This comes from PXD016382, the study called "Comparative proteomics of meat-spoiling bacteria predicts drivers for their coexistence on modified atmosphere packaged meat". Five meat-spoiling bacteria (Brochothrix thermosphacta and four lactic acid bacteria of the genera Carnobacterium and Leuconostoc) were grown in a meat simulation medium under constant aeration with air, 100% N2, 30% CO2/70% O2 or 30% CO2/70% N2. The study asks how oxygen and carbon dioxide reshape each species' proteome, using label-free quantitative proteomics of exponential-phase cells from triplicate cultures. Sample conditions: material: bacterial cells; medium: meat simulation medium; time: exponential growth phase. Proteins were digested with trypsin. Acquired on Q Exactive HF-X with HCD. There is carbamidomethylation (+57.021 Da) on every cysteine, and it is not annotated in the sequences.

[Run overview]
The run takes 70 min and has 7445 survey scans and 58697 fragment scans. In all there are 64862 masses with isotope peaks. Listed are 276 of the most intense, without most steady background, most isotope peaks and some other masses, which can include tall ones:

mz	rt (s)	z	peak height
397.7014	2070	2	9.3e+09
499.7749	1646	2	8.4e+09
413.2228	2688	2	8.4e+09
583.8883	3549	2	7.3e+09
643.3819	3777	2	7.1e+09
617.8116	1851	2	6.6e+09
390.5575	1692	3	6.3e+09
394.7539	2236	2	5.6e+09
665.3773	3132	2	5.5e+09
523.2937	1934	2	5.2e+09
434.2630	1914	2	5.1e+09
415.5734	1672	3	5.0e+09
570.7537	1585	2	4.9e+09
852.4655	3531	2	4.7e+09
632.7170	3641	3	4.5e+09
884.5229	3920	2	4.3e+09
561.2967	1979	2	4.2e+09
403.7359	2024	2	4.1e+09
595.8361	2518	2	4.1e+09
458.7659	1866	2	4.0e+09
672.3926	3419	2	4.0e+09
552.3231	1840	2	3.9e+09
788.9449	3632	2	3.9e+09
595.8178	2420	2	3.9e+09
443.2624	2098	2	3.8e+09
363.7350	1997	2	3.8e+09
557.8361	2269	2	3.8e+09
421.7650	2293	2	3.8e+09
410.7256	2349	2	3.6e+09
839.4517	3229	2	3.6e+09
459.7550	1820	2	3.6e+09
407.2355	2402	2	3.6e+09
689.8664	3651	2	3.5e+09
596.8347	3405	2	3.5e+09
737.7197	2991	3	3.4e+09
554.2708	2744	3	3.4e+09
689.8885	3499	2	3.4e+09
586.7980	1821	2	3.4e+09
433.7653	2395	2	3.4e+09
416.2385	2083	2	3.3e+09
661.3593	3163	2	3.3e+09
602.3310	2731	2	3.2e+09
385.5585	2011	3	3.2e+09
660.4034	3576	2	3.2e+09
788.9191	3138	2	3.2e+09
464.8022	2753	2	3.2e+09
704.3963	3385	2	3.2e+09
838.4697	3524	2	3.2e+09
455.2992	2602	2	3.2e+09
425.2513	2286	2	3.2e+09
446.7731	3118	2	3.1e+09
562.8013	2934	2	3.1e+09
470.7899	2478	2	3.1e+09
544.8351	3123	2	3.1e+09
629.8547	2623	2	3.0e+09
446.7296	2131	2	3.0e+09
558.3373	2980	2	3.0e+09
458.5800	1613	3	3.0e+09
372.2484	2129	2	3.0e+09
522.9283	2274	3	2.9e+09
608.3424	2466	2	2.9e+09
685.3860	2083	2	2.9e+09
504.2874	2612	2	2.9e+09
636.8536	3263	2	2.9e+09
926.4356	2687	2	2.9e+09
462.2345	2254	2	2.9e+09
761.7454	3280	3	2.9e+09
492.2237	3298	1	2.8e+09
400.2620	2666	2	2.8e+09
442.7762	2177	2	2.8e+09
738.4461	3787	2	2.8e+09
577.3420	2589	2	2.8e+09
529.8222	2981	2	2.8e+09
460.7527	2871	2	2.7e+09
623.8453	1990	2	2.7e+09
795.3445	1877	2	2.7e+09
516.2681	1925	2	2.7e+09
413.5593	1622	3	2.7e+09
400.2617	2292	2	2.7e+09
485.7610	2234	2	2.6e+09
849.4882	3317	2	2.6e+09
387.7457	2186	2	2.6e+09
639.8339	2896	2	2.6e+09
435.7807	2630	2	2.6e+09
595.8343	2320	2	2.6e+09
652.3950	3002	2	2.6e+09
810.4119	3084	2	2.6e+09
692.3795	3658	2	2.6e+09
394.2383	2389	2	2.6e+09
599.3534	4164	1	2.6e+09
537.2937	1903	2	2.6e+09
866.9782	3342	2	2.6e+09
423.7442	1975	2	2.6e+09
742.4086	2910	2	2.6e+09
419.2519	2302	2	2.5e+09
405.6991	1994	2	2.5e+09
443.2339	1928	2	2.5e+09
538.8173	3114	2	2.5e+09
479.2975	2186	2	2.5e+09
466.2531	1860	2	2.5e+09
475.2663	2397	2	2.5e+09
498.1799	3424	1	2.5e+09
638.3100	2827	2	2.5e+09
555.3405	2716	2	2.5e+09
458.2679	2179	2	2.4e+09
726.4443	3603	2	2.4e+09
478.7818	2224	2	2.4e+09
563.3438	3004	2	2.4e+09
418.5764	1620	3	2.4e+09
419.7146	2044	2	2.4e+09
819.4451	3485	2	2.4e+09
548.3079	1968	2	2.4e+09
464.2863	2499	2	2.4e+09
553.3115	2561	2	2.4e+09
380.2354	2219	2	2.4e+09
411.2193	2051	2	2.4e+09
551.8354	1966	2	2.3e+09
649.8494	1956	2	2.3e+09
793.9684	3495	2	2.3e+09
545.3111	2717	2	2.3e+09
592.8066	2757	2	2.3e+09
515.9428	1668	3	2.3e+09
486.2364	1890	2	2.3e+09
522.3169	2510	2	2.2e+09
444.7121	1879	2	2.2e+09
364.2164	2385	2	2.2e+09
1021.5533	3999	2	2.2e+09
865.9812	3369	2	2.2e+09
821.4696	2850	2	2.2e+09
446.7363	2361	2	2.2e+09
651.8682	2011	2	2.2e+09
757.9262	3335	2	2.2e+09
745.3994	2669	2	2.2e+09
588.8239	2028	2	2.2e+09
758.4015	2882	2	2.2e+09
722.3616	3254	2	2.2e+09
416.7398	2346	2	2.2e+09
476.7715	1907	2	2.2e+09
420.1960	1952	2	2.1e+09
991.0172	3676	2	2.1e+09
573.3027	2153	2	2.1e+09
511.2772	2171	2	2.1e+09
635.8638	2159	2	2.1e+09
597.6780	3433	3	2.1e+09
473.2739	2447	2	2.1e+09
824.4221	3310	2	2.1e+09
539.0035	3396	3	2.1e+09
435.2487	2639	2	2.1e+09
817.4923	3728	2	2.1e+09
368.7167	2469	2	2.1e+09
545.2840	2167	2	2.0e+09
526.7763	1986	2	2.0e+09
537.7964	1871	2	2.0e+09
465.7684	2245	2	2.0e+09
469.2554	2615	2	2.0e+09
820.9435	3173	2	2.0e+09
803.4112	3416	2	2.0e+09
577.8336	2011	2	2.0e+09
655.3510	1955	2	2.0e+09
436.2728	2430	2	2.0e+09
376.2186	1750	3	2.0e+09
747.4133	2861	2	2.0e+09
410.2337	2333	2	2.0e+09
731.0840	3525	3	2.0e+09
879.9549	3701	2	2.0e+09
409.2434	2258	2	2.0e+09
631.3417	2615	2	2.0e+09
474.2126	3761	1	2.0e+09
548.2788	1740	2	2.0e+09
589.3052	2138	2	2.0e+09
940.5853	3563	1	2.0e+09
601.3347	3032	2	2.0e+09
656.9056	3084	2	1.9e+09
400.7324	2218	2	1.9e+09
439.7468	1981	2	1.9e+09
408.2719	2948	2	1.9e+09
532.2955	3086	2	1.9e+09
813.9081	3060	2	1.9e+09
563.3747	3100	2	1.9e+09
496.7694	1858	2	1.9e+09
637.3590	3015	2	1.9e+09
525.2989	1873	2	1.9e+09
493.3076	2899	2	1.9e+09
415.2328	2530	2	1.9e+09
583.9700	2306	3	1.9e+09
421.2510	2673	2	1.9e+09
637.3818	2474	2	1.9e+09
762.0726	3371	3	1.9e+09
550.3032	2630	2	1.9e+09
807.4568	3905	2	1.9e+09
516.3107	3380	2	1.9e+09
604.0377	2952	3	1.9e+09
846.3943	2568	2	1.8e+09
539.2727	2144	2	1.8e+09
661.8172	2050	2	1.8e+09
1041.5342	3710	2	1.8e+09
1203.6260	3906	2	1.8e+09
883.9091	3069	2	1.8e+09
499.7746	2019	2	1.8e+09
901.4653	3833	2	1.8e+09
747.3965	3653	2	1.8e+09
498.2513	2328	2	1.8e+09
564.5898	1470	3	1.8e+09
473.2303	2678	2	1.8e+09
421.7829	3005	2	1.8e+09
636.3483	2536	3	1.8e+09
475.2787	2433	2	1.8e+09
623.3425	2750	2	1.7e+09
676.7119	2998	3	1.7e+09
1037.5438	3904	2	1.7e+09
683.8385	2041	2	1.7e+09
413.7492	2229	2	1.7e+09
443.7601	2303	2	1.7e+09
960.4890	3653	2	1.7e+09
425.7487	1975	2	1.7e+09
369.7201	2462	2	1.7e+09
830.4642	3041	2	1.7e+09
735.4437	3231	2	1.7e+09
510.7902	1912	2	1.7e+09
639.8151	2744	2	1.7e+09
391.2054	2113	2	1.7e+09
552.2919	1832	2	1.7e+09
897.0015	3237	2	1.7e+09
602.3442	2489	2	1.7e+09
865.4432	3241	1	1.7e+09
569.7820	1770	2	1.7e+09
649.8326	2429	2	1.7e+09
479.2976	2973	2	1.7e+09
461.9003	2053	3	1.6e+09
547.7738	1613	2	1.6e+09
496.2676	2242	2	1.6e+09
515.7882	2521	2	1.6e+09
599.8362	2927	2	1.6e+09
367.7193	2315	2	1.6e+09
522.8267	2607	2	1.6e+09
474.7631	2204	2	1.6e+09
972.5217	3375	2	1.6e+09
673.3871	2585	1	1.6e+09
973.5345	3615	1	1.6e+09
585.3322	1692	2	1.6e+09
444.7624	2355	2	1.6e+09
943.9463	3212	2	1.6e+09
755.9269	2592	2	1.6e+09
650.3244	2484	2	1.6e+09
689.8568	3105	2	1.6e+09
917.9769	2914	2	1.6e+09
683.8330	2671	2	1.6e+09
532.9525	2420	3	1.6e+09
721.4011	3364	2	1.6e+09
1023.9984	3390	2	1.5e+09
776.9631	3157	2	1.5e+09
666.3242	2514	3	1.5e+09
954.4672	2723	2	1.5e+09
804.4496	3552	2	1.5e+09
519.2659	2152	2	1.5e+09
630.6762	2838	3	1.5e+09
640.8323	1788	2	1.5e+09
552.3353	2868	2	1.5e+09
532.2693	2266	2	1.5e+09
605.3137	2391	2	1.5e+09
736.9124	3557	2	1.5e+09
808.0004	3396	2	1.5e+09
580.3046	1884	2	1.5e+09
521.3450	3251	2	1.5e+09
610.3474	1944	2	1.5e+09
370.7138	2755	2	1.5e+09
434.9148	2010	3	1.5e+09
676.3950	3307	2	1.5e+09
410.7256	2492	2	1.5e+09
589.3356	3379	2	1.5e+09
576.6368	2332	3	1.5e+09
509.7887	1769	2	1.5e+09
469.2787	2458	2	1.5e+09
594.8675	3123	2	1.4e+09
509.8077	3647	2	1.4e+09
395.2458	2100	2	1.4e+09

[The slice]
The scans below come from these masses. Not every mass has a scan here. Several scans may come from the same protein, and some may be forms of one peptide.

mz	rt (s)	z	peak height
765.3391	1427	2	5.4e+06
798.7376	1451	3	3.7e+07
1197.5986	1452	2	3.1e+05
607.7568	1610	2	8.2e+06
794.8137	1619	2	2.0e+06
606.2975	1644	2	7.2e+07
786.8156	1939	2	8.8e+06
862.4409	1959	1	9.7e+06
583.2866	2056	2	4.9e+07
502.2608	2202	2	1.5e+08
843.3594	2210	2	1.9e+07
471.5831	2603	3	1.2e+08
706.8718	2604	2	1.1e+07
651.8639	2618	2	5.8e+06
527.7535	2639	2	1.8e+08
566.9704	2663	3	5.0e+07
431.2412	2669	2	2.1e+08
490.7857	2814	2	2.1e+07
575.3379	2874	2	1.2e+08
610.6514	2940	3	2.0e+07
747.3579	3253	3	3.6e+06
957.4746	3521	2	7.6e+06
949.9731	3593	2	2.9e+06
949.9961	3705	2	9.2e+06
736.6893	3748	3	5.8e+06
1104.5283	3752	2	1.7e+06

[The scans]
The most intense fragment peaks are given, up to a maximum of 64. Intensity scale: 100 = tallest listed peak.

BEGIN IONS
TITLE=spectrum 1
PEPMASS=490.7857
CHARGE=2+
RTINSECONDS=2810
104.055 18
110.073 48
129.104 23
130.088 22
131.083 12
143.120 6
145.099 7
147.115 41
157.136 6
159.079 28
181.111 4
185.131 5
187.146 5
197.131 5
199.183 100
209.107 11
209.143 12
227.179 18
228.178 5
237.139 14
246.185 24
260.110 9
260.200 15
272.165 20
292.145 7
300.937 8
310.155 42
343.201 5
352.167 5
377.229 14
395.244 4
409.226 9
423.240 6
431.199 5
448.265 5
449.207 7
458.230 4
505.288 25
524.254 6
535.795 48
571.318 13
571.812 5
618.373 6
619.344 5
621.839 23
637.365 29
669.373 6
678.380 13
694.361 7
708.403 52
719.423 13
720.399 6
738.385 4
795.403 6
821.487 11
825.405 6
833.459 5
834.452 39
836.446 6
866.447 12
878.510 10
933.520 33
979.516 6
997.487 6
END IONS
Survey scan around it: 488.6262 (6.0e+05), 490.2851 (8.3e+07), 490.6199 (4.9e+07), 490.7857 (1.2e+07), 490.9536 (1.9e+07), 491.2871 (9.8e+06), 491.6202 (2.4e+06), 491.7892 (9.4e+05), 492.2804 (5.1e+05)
Ranked matches: {"TGLAFTEIK picked at isotope +1": "very strong"}
Marked peaks:
708.40,y6
147.12,y1
637.37,y5
159.08,b2
129.10,y1-H2O
130.09,y1-NH3
272.17,b3
260.20,y2
237.14,y4-NH3^2+
131.08,a2
821.49,y7
878.51,y8
449.21,internal-AFTE
343.20,b4
833.46,b8

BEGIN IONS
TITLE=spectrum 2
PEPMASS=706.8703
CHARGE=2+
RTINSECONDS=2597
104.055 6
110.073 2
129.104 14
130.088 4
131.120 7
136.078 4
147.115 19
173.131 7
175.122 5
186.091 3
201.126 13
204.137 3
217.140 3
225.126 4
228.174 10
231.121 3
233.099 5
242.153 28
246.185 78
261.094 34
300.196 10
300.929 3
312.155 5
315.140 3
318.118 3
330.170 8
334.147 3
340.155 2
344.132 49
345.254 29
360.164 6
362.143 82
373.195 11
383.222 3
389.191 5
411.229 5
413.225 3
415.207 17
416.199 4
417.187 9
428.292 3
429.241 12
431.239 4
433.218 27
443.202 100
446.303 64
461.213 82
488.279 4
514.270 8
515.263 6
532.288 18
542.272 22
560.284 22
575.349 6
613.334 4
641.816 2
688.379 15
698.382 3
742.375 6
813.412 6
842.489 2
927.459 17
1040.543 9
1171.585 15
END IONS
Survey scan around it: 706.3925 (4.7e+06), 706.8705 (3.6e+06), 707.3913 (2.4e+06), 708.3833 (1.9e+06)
Ranked matches: {"LQMINAEVMAHR": "strong"}
Marked peaks:
242.15,b2
927.46,y8
1171.59,y10
373.20,b3
1040.54,y9
104.06,imm. M
742.38,y6
813.41,y7
175.12,y1
613.33,y5
225.13,b2-NH3
383.22,y3
110.07,imm. H
641.82,y11-NH3^2+

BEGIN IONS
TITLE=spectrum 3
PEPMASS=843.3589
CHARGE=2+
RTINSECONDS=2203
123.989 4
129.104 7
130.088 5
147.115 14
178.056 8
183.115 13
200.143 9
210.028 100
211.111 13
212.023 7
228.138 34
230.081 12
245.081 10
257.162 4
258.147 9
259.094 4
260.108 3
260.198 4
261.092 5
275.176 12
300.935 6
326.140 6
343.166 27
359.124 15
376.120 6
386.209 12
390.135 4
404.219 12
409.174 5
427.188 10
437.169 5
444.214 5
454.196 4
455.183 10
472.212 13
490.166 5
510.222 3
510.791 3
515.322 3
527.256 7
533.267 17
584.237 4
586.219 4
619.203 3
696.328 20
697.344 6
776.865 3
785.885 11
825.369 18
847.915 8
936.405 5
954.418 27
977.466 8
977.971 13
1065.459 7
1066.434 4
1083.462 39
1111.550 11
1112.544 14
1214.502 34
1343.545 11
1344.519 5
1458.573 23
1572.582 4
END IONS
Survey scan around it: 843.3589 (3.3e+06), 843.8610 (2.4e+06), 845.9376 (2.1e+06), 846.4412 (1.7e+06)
Ranked matches: {"LNDEMEEEYEEQK": "very strong"}
Marked peaks:
1083.46,y8
1214.50,y9
228.14,b2
954.42,y7
343.17,b3
1458.57,y11
696.33,y5
825.37,y6
533.27,y4
359.12,internal-NDE
147.12,y1
472.21,b4
211.11,b2-NH3
404.22,y3
230.08,internal-ND
275.18,y2
386.21,y3-H2O
1343.55,y10
245.08,internal-DE
455.18,b4-NH3
200.14,a2
258.15,y2-NH3
129.10,y1-H2O
1065.46,y8-H2O
376.12,internal-DEM
326.14,b3-NH3
261.09,internal-EM
130.09,y1-NH3
444.21,a4
936.41,y7-H2O
490.17,internal-NDEM
259.09,internal-EE
1066.43,y8-NH3
257.16,y2-H2O
454.20,b4-H2O
390.14,internal-EME
586.22,b5-NH3

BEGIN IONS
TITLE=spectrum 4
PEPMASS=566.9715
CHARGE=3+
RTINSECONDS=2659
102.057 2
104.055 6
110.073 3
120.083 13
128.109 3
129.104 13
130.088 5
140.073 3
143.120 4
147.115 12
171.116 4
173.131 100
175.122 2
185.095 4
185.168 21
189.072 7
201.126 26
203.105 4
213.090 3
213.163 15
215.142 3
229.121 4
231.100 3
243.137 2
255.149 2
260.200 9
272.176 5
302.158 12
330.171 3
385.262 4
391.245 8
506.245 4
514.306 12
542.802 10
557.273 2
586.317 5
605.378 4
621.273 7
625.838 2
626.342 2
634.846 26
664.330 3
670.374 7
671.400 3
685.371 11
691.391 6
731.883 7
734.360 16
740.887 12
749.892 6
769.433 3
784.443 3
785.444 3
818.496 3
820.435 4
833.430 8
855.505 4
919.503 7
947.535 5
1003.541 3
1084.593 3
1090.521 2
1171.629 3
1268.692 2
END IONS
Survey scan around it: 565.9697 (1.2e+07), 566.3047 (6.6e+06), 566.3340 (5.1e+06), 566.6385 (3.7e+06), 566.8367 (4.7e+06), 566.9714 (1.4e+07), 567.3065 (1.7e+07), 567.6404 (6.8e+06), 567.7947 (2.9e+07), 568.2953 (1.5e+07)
Ranked matches: {"SLETPSHENVTIMLK": "very strong"}
Marked peaks:
173.13,a2
634.85,y11^2+
201.13,b2
734.36,b7-H2O
129.10,y1-H2O
147.12,y1
740.89,y13-H2O^2+
685.37,y12^2+
542.80,y9^2+
260.20,y2
391.25,y3
749.89,y13^2+
104.06,imm. M
130.09,y1-NH3
586.32,y10^2+
947.54,y8
203.11,internal-ET-CO
605.38,y5
185.10,internal-PS
213.09,internal-ET-H2O
215.14,internal-TI
231.10,internal-ET
818.50,y7
110.07,imm. H
330.17,b3
1171.63,y10
1084.59,y9
243.14,internal-LE
1268.69,y11
102.06,imm. E
626.34,y11-H2O^2+ isotope
625.84,y11-H2O^2+
Probably co-isolated: MGLVLDM[+15.9949]SPR, 2+, precursor 567.79. Ions: y1 175.12, b2 189.07, y2 272.18, b3 302.16, y4 506.25, y5 621.27, y7 833.43, y9 1003.54

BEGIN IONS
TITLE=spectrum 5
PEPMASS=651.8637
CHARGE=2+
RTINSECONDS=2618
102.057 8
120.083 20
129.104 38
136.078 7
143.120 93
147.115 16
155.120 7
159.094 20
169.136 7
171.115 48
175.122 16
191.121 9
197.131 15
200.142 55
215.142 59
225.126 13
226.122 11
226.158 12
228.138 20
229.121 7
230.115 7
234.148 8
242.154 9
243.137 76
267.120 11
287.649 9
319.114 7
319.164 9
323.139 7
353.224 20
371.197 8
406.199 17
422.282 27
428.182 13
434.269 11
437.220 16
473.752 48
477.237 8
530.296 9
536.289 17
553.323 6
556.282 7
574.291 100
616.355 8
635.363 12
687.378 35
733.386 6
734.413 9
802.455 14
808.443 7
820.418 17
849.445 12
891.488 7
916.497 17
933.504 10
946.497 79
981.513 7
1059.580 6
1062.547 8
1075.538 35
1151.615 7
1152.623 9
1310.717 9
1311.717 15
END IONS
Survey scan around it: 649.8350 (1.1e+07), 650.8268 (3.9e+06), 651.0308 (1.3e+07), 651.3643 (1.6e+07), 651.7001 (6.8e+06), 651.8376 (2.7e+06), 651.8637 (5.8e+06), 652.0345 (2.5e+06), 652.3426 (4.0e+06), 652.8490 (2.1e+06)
Ranked matches: {"ELLPDNSVSISK picked at isotope +1": "very strong"}
Marked peaks:
946.50,y9
243.14,b2
215.14,a2
473.75,y9^2+
129.10,y1-H2O
147.12,y1
225.13,b2-H2O
849.45,y8
434.27,y4
734.41,y7
530.30,y10^2+
234.15,y2
102.06,a1
1059.58,y10

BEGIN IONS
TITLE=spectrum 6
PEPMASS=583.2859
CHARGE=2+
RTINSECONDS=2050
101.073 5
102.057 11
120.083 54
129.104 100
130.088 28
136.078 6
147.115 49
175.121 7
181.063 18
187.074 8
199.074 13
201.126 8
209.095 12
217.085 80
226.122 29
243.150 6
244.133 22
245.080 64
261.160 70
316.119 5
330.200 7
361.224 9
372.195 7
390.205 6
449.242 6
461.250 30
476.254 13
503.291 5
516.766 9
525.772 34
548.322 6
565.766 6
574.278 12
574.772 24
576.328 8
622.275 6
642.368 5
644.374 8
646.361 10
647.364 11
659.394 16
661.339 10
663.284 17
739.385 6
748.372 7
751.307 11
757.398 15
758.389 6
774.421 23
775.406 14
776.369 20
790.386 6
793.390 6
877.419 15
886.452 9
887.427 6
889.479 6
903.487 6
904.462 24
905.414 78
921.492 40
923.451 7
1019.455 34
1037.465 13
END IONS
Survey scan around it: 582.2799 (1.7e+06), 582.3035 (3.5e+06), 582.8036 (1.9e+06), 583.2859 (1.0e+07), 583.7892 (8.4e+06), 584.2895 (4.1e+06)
Ranked matches: {"DEFDRLENK": "very strong"}
Marked peaks:
129.10,y1-H2O
217.09,a2
905.41,b7
261.16,y2
245.08,b2
120.08,imm. F
147.12,y1
921.49,y7
1019.46,b8
525.77,y8^2+
461.25,y7^2+
130.09,y1-NH3
574.77,precursor-NH3^2+
904.46,y7-NH3
774.42,y6
244.13,y2-NH3
776.37,b6
663.28,b5
659.39,y5
877.42,a7
757.40,y6-NH3
574.28,precursor-H2O^2+
102.06,imm. E
516.77,y8-H2O^2+
748.37,a6
330.20,y5^2+
372.20,y3-H2O
390.21,y3
243.15,y2-H2O
903.49,y7-H2O
503.29,y4
642.37,y5-NH3

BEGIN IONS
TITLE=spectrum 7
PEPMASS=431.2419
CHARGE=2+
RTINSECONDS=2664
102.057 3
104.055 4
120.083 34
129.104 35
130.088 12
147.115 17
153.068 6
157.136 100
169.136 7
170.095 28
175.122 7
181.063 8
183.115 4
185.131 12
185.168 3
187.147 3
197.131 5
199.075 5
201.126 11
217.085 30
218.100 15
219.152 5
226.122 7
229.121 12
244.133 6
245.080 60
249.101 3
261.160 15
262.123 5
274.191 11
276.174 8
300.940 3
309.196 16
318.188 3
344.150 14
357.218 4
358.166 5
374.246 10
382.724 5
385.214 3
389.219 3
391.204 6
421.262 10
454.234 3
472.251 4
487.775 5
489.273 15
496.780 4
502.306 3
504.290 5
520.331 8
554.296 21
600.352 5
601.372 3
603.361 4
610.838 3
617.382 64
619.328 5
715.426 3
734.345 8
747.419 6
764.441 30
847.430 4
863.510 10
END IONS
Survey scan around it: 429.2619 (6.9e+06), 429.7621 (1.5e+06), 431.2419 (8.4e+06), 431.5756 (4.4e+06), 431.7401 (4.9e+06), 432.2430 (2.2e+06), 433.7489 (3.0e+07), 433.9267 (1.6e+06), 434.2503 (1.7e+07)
Ranked matches: {"M[+15.9949]PSRLNK": "weak", "NKNMINK": "very weak"}
Marked peaks, assuming the first:
617.38,y5
129.10,y1-H2O
147.12,y1
309.20,y5^2+
261.16,y2
130.09,y1-NH3
374.25,y3
244.13,y2-NH3
600.35,y5-NH3
104.06,imm. M
357.22,y3-NH3

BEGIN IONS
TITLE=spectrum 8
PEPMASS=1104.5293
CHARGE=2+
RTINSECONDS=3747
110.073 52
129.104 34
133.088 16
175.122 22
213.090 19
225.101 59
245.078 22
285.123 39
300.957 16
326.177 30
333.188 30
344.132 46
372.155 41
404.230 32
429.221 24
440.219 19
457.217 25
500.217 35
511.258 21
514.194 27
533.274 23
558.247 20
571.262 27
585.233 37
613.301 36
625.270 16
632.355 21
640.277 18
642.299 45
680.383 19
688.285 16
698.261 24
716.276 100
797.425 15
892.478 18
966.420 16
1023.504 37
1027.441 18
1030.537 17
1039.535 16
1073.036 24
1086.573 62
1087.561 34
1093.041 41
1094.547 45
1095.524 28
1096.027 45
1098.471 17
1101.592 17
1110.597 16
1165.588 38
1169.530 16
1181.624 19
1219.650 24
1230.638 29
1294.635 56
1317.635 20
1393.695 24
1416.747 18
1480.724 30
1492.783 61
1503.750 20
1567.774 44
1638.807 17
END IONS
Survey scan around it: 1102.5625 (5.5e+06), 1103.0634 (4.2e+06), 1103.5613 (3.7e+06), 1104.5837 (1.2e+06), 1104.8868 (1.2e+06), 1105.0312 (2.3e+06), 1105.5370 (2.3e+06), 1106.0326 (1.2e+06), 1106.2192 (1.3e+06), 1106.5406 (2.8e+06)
Ranked matches: {"HSSSDAMPDVAAIEALIQSHE": "very strong"}
Marked peaks:
716.28,b7
1492.78,y14
225.10,b2
110.07,imm. H
344.13,internal-MPD
1096.03,precursor-NH3^2+
372.16,y3
285.12,y2
585.23,b6
613.30,y5
500.22,y4
1095.52,precursor-H2O^2+
514.19,b5
698.26,b7-H2O
1181.62,y11
1098.47,b11
1110.60,y10
688.29,a7
797.43,y7

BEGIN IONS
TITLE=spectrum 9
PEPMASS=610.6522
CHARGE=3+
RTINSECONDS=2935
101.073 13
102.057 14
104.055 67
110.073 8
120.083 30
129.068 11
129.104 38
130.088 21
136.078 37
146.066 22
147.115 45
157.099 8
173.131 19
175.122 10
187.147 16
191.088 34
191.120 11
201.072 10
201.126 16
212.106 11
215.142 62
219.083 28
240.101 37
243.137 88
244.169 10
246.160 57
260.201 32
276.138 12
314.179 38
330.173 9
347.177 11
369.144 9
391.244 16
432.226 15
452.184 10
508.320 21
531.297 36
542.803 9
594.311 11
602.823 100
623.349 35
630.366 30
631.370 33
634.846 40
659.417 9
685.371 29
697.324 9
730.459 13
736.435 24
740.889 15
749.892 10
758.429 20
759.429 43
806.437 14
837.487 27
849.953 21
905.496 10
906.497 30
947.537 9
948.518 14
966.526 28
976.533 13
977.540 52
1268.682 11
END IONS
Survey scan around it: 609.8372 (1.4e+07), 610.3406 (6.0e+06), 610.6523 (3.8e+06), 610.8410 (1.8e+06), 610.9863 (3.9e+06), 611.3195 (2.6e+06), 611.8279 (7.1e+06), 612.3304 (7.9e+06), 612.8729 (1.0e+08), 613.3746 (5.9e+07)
Relative to scan 4, the neutral mass is about 131.04 Da heavier. The peaks in common include that scan's y2, y3, y8, y9^2+, y11, y11^2+, y12^2+ and y13^2+.
Ranked matches: {"MSLETPSHENVTIMLK": "very strong"}
Marked peaks:
104.06,imm. M
147.12,y1
634.85,y11^2+
129.10,y1-H2O
191.09,a2
260.20,y2
685.37,y12^2+
219.08,b2
130.09,y1-NH3
849.95,y15^2+
391.24,y3
740.89,y13-H2O^2+
806.44,y14^2+
102.06,imm. E
1268.68,y11
749.89,y13^2+
201.07,b2-H2O
542.80,y9^2+
947.54,y8
330.17,internal-SLE
110.07,imm. H
Probably co-isolated: LEAFQVVADAR, 2+, precursor 609.84. Ions: y1 175.12, b2 243.14, y2 246.16, b3 314.18, y4 432.23, y5 531.30, y6 630.37, y7 758.43, y8 905.50, y9 976.53

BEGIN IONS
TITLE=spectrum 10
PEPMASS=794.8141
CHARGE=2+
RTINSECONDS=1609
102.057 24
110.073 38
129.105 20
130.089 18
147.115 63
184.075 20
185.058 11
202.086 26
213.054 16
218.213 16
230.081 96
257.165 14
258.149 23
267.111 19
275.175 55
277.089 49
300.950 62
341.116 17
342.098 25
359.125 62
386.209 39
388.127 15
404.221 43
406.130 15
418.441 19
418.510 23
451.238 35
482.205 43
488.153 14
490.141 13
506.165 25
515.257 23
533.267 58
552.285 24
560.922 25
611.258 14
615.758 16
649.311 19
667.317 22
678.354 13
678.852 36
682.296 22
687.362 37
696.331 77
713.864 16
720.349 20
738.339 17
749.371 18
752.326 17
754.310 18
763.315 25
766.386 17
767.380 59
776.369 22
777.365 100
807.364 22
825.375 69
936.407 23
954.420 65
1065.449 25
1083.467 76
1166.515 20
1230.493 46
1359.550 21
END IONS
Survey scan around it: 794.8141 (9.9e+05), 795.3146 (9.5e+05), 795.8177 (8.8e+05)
Relative to scan 3, this peptide measures about 97.09 Da lighter. The peaks in common include scan 3's y1, y2, y3, y4, y5, y6, y7 and y8.
Ranked matches: {"NDEM[+15.9949]EEEYEEQK": "very strong"}
Marked peaks:
230.08,b2
696.33,y5
1083.47,y8
825.38,y6
954.42,y7
147.12,y1
359.13,b3
533.27,y4
275.18,y2
277.09,internal-EM[+15.9949]
1230.49,y9
404.22,y3
386.21,y3-H2O
202.09,a2
506.17,b4
342.10,b3-NH3
1065.45,y8-H2O
102.06,imm. E
515.26,y4-H2O
258.15,y2-NH3
936.41,y7-H2O
807.36,y6-H2O
1359.55,y10
129.11,y1-H2O
130.09,y1-NH3
341.12,b3-H2O
615.76,y9^2+
213.05,b2-NH3
257.17,y2-H2O
488.15,b4-H2O

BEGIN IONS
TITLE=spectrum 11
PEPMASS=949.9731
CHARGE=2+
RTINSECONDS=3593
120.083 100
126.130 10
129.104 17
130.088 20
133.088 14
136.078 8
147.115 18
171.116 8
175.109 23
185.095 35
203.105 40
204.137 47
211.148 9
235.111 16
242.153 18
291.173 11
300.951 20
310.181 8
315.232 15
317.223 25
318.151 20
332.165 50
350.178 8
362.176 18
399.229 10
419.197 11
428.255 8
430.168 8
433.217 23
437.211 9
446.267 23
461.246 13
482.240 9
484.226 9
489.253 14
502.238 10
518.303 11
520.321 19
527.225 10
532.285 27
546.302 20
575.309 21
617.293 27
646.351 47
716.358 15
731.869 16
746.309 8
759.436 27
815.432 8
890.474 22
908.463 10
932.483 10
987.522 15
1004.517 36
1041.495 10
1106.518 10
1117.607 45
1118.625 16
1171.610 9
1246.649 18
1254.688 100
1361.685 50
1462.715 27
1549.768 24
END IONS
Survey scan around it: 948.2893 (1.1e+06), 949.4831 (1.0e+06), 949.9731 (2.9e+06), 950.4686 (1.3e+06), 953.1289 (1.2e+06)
Ranked matches: {"TTFSTN[+0.9840]ELNMLAEEIGK": "very strong"}
Marked peaks:
120.08,imm. F
332.17,b3-H2O
1361.69,y12
204.14,y2
646.35,y6
1117.61,y10
203.11,b2
1004.52,y9
185.10,b2-H2O
759.44,y7
1462.72,y13
317.22,y3
1549.77,y14
446.27,y4
175.11,a2
890.47,y8
575.31,y5
130.09,y1-NH3
1246.65,y11
147.12,y1
129.10,y1-H2O
731.87,y13^2+
235.11,internal-FS
419.20,b4-H2O
437.21,b4
428.26,y4-H2O
171.12,internal-IG
350.18,b3

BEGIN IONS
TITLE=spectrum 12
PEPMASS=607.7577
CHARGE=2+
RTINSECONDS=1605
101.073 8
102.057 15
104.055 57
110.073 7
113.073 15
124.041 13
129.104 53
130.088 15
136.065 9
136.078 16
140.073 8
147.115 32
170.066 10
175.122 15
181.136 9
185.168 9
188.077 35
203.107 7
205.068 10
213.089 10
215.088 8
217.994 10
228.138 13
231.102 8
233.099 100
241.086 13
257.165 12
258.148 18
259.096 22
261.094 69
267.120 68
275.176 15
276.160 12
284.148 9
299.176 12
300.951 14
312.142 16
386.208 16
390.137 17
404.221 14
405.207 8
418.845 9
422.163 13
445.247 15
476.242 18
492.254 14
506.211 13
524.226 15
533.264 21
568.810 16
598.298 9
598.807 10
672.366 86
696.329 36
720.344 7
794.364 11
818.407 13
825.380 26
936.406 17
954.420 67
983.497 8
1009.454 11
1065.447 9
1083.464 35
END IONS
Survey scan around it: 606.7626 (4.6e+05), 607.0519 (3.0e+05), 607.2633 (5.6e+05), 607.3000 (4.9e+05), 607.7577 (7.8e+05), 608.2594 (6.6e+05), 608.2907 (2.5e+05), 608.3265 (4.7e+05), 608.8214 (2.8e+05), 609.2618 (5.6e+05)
Compared with scan 3, the neutral mass is about 471.20 Da lighter. The peaks in common include that scan's y1, y2, y3, y4, y5, y6, y7 and y8.
Ranked matches: {"MEEEYEEQK": "very strong"}
Marked peaks:
233.10,a2
261.09,b2
954.42,y7
104.06,imm. M
129.10,y1-H2O
696.33,y5
1083.46,y8
147.12,y1
825.38,y6
259.10,internal-EE
533.26,y4
258.15,y2-NH3
390.14,b3
936.41,y7-H2O
136.08,imm. Y
386.21,y3-H2O
102.06,imm. E
275.18,y2
130.09,y1-NH3
404.22,y3
241.09,internal-EE-H2O
422.16,internal-EEY
257.17,y2-H2O
1065.45,y8-H2O
231.10,internal-EE-CO
101.07,imm. Q

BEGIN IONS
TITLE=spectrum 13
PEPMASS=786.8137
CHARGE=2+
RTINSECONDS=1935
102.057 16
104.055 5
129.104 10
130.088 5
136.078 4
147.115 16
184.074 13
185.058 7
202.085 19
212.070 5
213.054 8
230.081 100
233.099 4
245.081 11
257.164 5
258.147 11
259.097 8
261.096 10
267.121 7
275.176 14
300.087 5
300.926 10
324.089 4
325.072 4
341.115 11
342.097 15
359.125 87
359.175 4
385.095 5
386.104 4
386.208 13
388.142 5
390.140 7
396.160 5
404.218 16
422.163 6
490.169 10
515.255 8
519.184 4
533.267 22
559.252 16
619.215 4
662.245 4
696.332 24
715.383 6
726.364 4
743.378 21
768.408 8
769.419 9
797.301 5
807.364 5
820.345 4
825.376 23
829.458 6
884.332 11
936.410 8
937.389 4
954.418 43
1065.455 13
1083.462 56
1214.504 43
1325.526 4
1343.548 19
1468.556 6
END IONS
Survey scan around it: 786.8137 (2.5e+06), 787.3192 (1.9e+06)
Compared with scan 10, this peptide measures about 16.00 Da lighter. Shared peaks include that scan's y1, y2, y3, y4, y5, y6, y7 and y8. Moved by the same mass: scan 10's b4 to 490.17, y9 to 1214.50, y10 to 1343.55.
Ranked matches: {"NDEMEEEYEEQK": "very strong"}
Marked peaks:
230.08,b2
359.13,b3
1083.46,y8
954.42,y7
1214.50,y9
696.33,y5
825.38,y6
533.27,y4
1343.55,y10
202.09,a2
404.22,y3
102.06,imm. E
147.12,y1
342.10,b3-NH3
275.18,y2
386.21,y3-H2O
1065.46,y8-H2O
341.12,b3-H2O
258.15,y2-NH3
245.08,internal-DE
129.10,y1-H2O
490.17,b4
261.10,internal-EM
515.26,y4-H2O
936.41,y7-H2O
213.05,b2-NH3
259.10,internal-EE
390.14,internal-EME
422.16,internal-EEY
104.06,imm. M
257.16,y2-H2O
807.36,y6-H2O
130.09,y1-NH3
388.14,internal-EEE
212.07,b2-H2O
619.22,b5
233.10,internal-EM-CO
136.08,imm. Y
1325.53,y10-H2O
937.39,y7-NH3
519.18,internal-EMEE

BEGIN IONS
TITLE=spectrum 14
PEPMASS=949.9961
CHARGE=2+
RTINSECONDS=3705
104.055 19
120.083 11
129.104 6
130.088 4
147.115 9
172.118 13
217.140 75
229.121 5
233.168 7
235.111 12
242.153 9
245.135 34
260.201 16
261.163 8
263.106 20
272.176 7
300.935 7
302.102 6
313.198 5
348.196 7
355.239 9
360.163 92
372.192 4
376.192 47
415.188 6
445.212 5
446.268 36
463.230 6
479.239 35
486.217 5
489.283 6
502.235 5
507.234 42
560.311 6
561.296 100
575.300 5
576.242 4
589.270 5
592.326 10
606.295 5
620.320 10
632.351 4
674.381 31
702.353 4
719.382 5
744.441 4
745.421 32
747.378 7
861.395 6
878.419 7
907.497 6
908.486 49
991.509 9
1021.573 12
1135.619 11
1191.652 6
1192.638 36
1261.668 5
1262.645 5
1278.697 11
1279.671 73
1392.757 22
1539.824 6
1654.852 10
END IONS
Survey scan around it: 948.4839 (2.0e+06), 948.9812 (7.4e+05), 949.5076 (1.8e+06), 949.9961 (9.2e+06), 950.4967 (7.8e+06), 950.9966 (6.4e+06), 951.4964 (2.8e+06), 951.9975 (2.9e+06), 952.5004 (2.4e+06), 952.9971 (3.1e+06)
Ranked matches: {"MIDFLSGNIYAIN[+0.9840]GEIK": "very strong"}
Marked peaks:
561.30,y5
360.16,b3
217.14,a2
1279.67,y12
908.49,y8
376.19,internal-IDF
507.23,b4
446.27,y4
1192.64,y11
479.24,a4
245.14,b2
745.42,y7
674.38,y6
1392.76,y13
263.11,internal-DF
104.06,imm. M
260.20,y2
1021.57,y9
235.11,internal-YA
120.08,imm. F
1135.62,y10
1654.85,y15
592.33,a5
620.32,b5
147.12,y1
991.51,b9
261.16,internal-FL
348.20,internal-FLS
233.17,internal-FL-CO
878.42,b8
302.10,internal-N[+0.9840]GE
129.10,y1-H2O
415.19,internal-IN[+0.9840]GE
861.40,b8-NH3
1539.82,y14
229.12,internal-ID
1262.65,y12-NH3
1261.67,y12-H2O
372.19,internal-LSGN
130.09,y1-NH3

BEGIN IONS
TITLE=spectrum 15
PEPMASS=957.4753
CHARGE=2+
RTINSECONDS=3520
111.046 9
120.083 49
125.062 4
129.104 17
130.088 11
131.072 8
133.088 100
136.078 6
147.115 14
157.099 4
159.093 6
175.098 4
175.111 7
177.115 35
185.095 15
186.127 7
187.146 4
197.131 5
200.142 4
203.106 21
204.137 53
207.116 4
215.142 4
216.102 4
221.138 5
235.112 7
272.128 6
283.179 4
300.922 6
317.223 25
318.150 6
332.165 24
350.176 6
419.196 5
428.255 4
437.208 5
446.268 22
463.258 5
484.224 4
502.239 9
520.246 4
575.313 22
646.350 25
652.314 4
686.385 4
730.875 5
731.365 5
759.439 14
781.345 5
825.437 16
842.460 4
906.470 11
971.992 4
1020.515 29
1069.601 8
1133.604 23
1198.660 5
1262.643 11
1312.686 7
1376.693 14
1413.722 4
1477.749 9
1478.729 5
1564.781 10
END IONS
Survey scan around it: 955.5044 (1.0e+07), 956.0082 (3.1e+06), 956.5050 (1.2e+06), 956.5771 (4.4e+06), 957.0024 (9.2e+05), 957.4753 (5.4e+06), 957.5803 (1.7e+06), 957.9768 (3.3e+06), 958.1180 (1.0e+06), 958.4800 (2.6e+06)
Against scan 11, the neutral mass is about 15.00 Da heavier. Recurring here: that scan's b4, y1, y2, y3, y4, y5, y6 and y7. Moved by the same mass: that scan's y12 to 1376.69, y13 to 1477.75, y14 to 1564.78.
Ranked matches: {"TTFSTNELNM[+15.9949]LAEEIGK": "very strong"}
Marked peaks:
204.14,y2
120.08,imm. F
1020.52,y9
317.22,y3
646.35,y6
332.17,b3-H2O
1133.60,y10
575.31,y5
446.27,y4
203.11,b2
129.10,y1-H2O
185.10,b2-H2O
1376.69,y12
759.44,y7
147.12,y1
130.09,y1-NH3
1262.64,y11
906.47,y8
1564.78,y14
1477.75,y13
1069.60,y10-CH4SO
175.11,a2
1312.69,y12-CH4SO
186.13,y2-H2O
235.11,internal-FS
350.18,b3
781.35,b7
437.21,b4
419.20,b4-H2O
216.10,internal-TN
428.26,y4-H2O
207.12,internal-FS-CO
520.25,b5-H2O

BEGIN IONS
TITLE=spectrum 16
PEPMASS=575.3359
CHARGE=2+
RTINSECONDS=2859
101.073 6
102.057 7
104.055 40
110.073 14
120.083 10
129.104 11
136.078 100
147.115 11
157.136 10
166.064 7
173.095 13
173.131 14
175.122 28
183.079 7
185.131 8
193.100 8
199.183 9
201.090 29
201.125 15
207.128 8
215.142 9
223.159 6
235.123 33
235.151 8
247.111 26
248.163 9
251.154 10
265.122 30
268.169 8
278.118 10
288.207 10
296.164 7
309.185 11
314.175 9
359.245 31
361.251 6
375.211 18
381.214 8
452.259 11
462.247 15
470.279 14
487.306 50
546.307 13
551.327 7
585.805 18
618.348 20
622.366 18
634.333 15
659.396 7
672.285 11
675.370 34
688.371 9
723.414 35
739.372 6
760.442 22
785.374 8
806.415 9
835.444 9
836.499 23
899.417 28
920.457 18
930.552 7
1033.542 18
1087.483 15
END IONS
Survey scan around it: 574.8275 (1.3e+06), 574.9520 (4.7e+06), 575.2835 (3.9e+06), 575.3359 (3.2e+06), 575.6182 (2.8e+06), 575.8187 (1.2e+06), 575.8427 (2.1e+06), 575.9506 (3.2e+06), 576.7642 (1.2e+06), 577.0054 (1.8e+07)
Ranked matches: {"EAILTAVAYAK": "very strong"}
Marked peaks:
136.08,imm. Y
723.41,y7
201.09,b2
836.50,y8
622.37,y6
201.13,y2-NH3
173.10,a2
452.26,y4
147.12,y1
129.10,y1-H2O
314.18,b3
381.21,y3
183.08,b2-H2O
102.06,a1
551.33,y5
296.16,b3-H2O
Probably co-isolated: EYYPHLNMGMQAIR, 3+, precursor 574.95. Ions: y1 175.12, y2 288.21, y3 359.25, y4 487.31, y5 618.35, y6 675.37, y7 806.42, y8 920.46, y9 1033.54

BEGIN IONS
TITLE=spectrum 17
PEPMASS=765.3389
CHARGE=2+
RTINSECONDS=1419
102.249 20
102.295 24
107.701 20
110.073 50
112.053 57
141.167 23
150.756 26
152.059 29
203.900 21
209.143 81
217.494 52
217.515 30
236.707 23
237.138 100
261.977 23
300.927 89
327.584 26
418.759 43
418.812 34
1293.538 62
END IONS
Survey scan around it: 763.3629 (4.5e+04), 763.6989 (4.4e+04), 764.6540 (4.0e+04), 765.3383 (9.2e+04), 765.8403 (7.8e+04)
Ranked matches: {"HVEDASNAEDDATR": "weak"}
Marked peaks:
237.14,b2
209.14,a2
1293.54,y12
110.07,imm. H

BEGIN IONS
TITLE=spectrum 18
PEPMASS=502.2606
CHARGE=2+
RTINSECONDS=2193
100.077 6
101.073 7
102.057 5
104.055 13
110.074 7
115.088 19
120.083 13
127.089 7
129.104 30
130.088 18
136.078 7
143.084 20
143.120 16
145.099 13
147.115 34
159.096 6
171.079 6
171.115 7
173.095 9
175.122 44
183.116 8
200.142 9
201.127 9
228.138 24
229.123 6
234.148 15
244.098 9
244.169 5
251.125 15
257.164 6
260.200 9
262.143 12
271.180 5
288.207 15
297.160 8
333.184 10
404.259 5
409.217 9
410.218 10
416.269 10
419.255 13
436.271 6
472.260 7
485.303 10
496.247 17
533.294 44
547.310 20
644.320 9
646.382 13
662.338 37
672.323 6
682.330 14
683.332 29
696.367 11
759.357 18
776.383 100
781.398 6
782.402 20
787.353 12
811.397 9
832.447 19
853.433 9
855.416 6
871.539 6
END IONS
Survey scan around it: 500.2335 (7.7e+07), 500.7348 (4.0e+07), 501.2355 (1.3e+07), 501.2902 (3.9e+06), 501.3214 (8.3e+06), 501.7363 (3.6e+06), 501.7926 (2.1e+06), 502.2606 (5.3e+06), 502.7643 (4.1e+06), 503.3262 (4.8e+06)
Ranked matches: {"GGINENMIR": "very strong"}
Marked peaks:
776.38,y6
533.29,y4
175.12,y1
662.34,y5
228.14,b3
759.36,y6-NH3
288.21,y2
104.06,imm. M
200.14,a3
102.06,imm. E
271.18,y2-NH3
Probably co-isolated: ATGEVMAIGR, 2+, precursor 502.77. Ions: b2 173.10, y4 416.27, y5 547.31, y6 646.38, y8 832.45

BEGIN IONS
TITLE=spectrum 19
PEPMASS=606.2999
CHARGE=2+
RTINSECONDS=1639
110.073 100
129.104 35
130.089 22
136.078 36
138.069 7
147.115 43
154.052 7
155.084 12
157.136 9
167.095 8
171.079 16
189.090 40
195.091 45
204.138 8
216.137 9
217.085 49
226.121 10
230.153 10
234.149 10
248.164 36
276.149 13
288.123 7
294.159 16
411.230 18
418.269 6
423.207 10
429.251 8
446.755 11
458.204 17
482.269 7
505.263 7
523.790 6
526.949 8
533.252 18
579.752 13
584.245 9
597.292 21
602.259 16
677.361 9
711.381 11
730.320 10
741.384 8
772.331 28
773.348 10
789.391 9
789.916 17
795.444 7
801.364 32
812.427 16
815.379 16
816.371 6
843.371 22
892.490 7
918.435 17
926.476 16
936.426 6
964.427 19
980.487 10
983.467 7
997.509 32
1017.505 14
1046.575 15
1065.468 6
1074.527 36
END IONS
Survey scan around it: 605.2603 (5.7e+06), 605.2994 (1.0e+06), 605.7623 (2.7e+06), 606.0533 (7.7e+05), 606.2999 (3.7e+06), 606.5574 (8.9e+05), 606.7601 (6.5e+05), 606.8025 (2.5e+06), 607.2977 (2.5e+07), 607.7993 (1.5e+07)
Ranked matches: {"HGVEGSYAYTK": "very strong"}
Marked peaks:
110.07,imm. H
195.09,b2
147.12,y1
136.08,imm. Y
248.16,y2
1074.53,y10
129.10,y1-H2O
801.36,b8
130.09,y1-NH3
597.29,precursor-H2O^2+
964.43,b9
411.23,y3
918.44,y8
294.16,b3
1017.51,y9
276.15,b3-H2O
730.32,b7
423.21,b4
230.15,y2-H2O
789.39,y7
167.10,a2
482.27,y4

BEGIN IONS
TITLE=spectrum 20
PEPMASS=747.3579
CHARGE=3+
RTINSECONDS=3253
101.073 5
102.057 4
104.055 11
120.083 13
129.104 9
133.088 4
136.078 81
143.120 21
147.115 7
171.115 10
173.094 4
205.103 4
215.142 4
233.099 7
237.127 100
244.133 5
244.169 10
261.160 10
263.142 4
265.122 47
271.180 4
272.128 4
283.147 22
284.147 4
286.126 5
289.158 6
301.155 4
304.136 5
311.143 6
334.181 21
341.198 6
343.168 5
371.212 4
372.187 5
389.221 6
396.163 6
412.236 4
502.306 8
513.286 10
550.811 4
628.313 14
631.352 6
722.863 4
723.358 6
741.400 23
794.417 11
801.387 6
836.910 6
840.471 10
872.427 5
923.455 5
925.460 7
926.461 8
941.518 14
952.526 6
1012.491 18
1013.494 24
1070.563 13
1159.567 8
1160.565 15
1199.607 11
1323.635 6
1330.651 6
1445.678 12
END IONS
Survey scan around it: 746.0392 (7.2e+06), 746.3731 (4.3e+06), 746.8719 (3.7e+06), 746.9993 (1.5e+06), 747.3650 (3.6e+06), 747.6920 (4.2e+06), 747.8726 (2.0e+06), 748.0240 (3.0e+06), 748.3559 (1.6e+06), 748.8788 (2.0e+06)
Ranked matches: {"TYMTAAGVDMEETVLDTAGHK": "very strong"}
Marked peaks:
237.13,a2
136.08,imm. Y
265.12,b2
741.40,y7
941.52,y9
628.31,y6
1070.56,y10
1445.68,y13
1199.61,y11
104.06,imm. M
513.29,y5
840.47,y8
129.10,y1-H2O
147.12,y1
233.10,internal-MT
836.91,y16^2+
1330.65,y12
396.16,b3
341.20,y3
801.39,y15^2+
286.13,internal-MTA-H2O
872.43,y17^2+
343.17,internal-AGVD
304.14,internal-MTA
244.13,internal-TAA
272.13,internal-GVD
412.24,y4
205.10,internal-MT-CO
301.16,internal-TAAG
102.06,imm. E
173.09,internal-TA

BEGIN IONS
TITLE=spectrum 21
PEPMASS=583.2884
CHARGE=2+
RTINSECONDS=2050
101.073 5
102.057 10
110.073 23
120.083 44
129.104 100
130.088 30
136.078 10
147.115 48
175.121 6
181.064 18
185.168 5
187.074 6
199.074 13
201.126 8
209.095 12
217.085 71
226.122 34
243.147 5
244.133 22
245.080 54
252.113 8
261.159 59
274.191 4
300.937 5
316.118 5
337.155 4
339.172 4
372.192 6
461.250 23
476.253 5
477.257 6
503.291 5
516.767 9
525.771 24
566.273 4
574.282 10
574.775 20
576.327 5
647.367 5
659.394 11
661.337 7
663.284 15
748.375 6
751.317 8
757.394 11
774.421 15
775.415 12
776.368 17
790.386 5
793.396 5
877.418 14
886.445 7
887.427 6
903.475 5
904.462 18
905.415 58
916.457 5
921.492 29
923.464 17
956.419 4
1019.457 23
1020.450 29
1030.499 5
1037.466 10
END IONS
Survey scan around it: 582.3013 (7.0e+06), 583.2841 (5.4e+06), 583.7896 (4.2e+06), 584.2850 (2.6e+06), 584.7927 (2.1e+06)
The same precursor as scan 6 and at about the same time. Shared peaks include that scan's y1, y2, y4, y5, y6, y7, y7^2+ and y8^2+.
Ranked matches: {"DEFDRLENK": "very strong"}
Marked peaks:
129.10,y1-H2O
217.09,a2
261.16,y2
905.42,b7
245.08,b2
147.12,y1
120.08,imm. F
130.09,y1-NH3
921.49,y7
525.77,y8^2+
1019.46,b8
461.25,y7^2+
244.13,y2-NH3
574.78,precursor-NH3^2+
904.46,y7-NH3
776.37,b6
774.42,y6
663.28,b5
877.42,a7
659.39,y5
757.39,y6-NH3
102.06,imm. E
574.28,precursor-H2O^2+
516.77,y8-H2O^2+
372.19,y3-H2O
748.38,a6
243.15,y2-H2O
903.48,y7-H2O
503.29,y4

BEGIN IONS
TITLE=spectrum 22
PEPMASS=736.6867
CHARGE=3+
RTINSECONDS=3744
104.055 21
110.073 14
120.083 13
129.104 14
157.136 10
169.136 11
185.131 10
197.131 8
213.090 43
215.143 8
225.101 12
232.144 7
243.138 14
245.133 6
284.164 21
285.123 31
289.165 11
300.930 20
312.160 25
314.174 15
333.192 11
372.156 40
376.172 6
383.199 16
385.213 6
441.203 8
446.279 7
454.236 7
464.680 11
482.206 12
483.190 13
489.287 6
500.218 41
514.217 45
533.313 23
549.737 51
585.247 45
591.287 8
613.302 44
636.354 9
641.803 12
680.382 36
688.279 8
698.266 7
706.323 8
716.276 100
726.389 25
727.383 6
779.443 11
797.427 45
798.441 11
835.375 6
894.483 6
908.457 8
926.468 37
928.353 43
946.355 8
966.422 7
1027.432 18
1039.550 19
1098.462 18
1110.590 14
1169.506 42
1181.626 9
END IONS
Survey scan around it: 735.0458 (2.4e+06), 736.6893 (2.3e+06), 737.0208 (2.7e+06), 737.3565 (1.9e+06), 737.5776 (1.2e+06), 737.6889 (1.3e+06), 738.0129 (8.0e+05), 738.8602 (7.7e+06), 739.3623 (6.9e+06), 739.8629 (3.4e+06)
The same neutral mass as scan 8, at another charge and at about the same time. Shared peaks include that scan's b11, y2, y3, y4, y5, y7, y10 and y11.
Ranked matches: {"HSSSDAMPDVAAIEALIQSHE": "strong"}
Marked peaks:
716.28,b7
549.74,b11^2+
514.22,b10^2+
585.25,b12^2+
797.43,y7
613.30,y5
213.09,internal-PD
928.35,b9
1169.51,b12
500.22,y4
372.16,y3
926.47,y8
285.12,y2
312.16,internal-PDV
726.39,y6
104.06,imm. M
1039.55,y9
1098.46,b11
1027.43,b10
383.20,internal-PDVA
314.17,internal-AIE
1110.59,y10
110.07,imm. H
243.14,internal-IE
483.19,y4-NH3
482.21,y4-H2O
225.10,b2
641.80,b13^2+
464.68,b9^2+
185.13,internal-AI
157.14,internal-AI-CO
1181.63,y11
908.46,y8-H2O
688.28,a7
215.14,internal-IE-CO
706.32,b14^2+
698.27,b7-H2O
454.24,internal-PDVAA
385.21,internal-AAIE

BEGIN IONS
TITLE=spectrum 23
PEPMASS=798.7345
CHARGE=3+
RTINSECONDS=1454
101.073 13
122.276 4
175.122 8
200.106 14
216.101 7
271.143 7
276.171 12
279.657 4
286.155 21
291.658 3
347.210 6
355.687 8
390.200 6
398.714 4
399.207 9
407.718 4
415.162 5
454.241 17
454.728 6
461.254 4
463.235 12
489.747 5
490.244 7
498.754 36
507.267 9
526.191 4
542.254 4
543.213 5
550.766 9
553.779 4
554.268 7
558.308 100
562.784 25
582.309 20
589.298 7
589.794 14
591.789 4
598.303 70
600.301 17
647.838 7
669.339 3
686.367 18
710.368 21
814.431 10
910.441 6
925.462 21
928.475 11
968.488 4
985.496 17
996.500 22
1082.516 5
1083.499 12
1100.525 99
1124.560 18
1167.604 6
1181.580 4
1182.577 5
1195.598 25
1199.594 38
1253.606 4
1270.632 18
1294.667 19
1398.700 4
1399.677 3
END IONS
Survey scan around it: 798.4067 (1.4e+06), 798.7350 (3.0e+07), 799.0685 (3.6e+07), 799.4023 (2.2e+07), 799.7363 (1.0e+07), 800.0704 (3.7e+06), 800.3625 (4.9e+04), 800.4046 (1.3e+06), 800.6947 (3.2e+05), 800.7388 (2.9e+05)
Ranked matches: {"REPAQQSQAQAVN[+0.9840]GNQQPNATR": "very strong"}
Marked peaks:
558.31,y5
1100.53,y10
598.30,b11^2+
1199.59,y11
498.75,b9^2+
562.78,b10^2+
1195.60,b11
996.50,b9
286.16,b2
710.37,b6
925.46,b8
582.31,b5
1294.67,b12
686.37,y6
1270.63,y12
1124.56,b10
600.30,y11^2+
985.50,y9
589.79,b11-NH3^2+
200.11,internal-AQ
101.07,imm. Q
463.24,b8^2+
1083.50,y10-NH3
276.17,y2
928.48,y8
814.43,y7
399.21,b7^2+
550.77,y10^2+
175.12,y1
355.69,b6^2+
490.24,b9-NH3^2+
216.10,internal-QS
271.14,y5-NH3^2+
647.84,b12^2+
589.30,b11-H2O^2+
554.27,b10-NH3^2+
390.20,b7-H2O^2+
347.21,y3
910.44,b17-NH3^2+
1167.60,a11
1182.58,y11-NH3
1082.52,y10-H2O
415.16,internal-N[+0.9840]GNQ
489.75,b9-H2O^2+
407.72,y7^2+
553.78,b10-H2O^2+
398.71,y7-H2O^2+
1398.70,y13
461.25,y4
279.66,y5^2+
542.25,y10-NH3^2+
591.79,y11-NH3^2+
1253.61,y12-NH3
1181.58,y11-H2O
291.66,b5^2+
669.34,y6-NH3

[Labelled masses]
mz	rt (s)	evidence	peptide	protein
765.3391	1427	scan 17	HVEDASNAEDDATR (only a guess)	tilS, if the peptide is right
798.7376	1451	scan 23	REPAQQSQAQAVN[+0.9840]GNQQPNATR	sepF
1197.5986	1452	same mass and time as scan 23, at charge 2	REPAQQSQAQAVN[+0.9840]GNQQPNATR	sepF
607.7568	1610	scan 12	MEEEYEEQK	sepF
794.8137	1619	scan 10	NDEM[+15.9949]EEEYEEQK	sepF
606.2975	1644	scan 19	HGVEGSYAYTK	iolC
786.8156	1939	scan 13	NDEMEEEYEEQK	sepF
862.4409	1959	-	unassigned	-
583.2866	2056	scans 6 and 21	DEFDRLENK	iolC
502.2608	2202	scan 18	GGINENMIR	yqeI
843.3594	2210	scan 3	LNDEMEEEYEEQK	sepF
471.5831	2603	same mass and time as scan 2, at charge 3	LQMINAEVMAHR	DUF1128 domain-containing protein (A0A2X0QXI1)
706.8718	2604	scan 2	LQMINAEVMAHR	DUF1128 domain-containing protein (A0A2X0QXI1)
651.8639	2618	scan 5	ELLPDNSVSISK picked at isotope +1	tilS
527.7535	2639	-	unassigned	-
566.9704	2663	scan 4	SLETPSHENVTIMLK	DUF1128 domain-containing protein (A0A2X0QXI1)
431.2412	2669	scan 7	M[+15.9949]PSRLNK (only a guess)	-
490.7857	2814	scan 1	TGLAFTEIK picked at isotope +1	iolC
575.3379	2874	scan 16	EAILTAVAYAK	iolC
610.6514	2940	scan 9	MSLETPSHENVTIMLK	DUF1128 domain-containing protein (A0A2X0QXI1)
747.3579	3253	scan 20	TYMTAAGVDMEETVLDTAGHK	iolC
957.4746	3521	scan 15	TTFSTNELNM[+15.9949]LAEEIGK	DUF1128 domain-containing protein (A0A2X0QXI1)
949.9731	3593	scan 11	TTFSTN[+0.9840]ELNMLAEEIGK	DUF1128 domain-containing protein (A0A2X0QXI1)
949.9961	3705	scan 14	MIDFLSGNIYAIN[+0.9840]GEIK	sepF
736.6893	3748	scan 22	HSSSDAMPDVAAIEALIQSHE	iolC
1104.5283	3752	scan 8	HSSSDAMPDVAAIEALIQSHE	iolC

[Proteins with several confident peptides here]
- Scans 1, 6, 8, 16, 19, 20, 21 and 22: 6 peptides of 5-dehydro-2-deoxygluconokinase (iolC, A0A1D2KH85). These scans cover residues 77-106, 155-165, 207-215, 239-249 and 305-325 of its 325 residues.
- Scans 2, 4, 9, 11 and 15: 4 peptides of DUF1128 domain-containing protein (BTBSAS_10187, A0A2X0QXI1). These scans cover residues 1-16, 22-33 and 54-70 of its 76 residues.
- Scans 3, 10, 12, 13, 14 and 23: 5 peptides of Cell division protein SepF (sepF, A0A1D2LWH4). These scans cover residues 13-25, 32-53 and 120-136 of its 165 residues.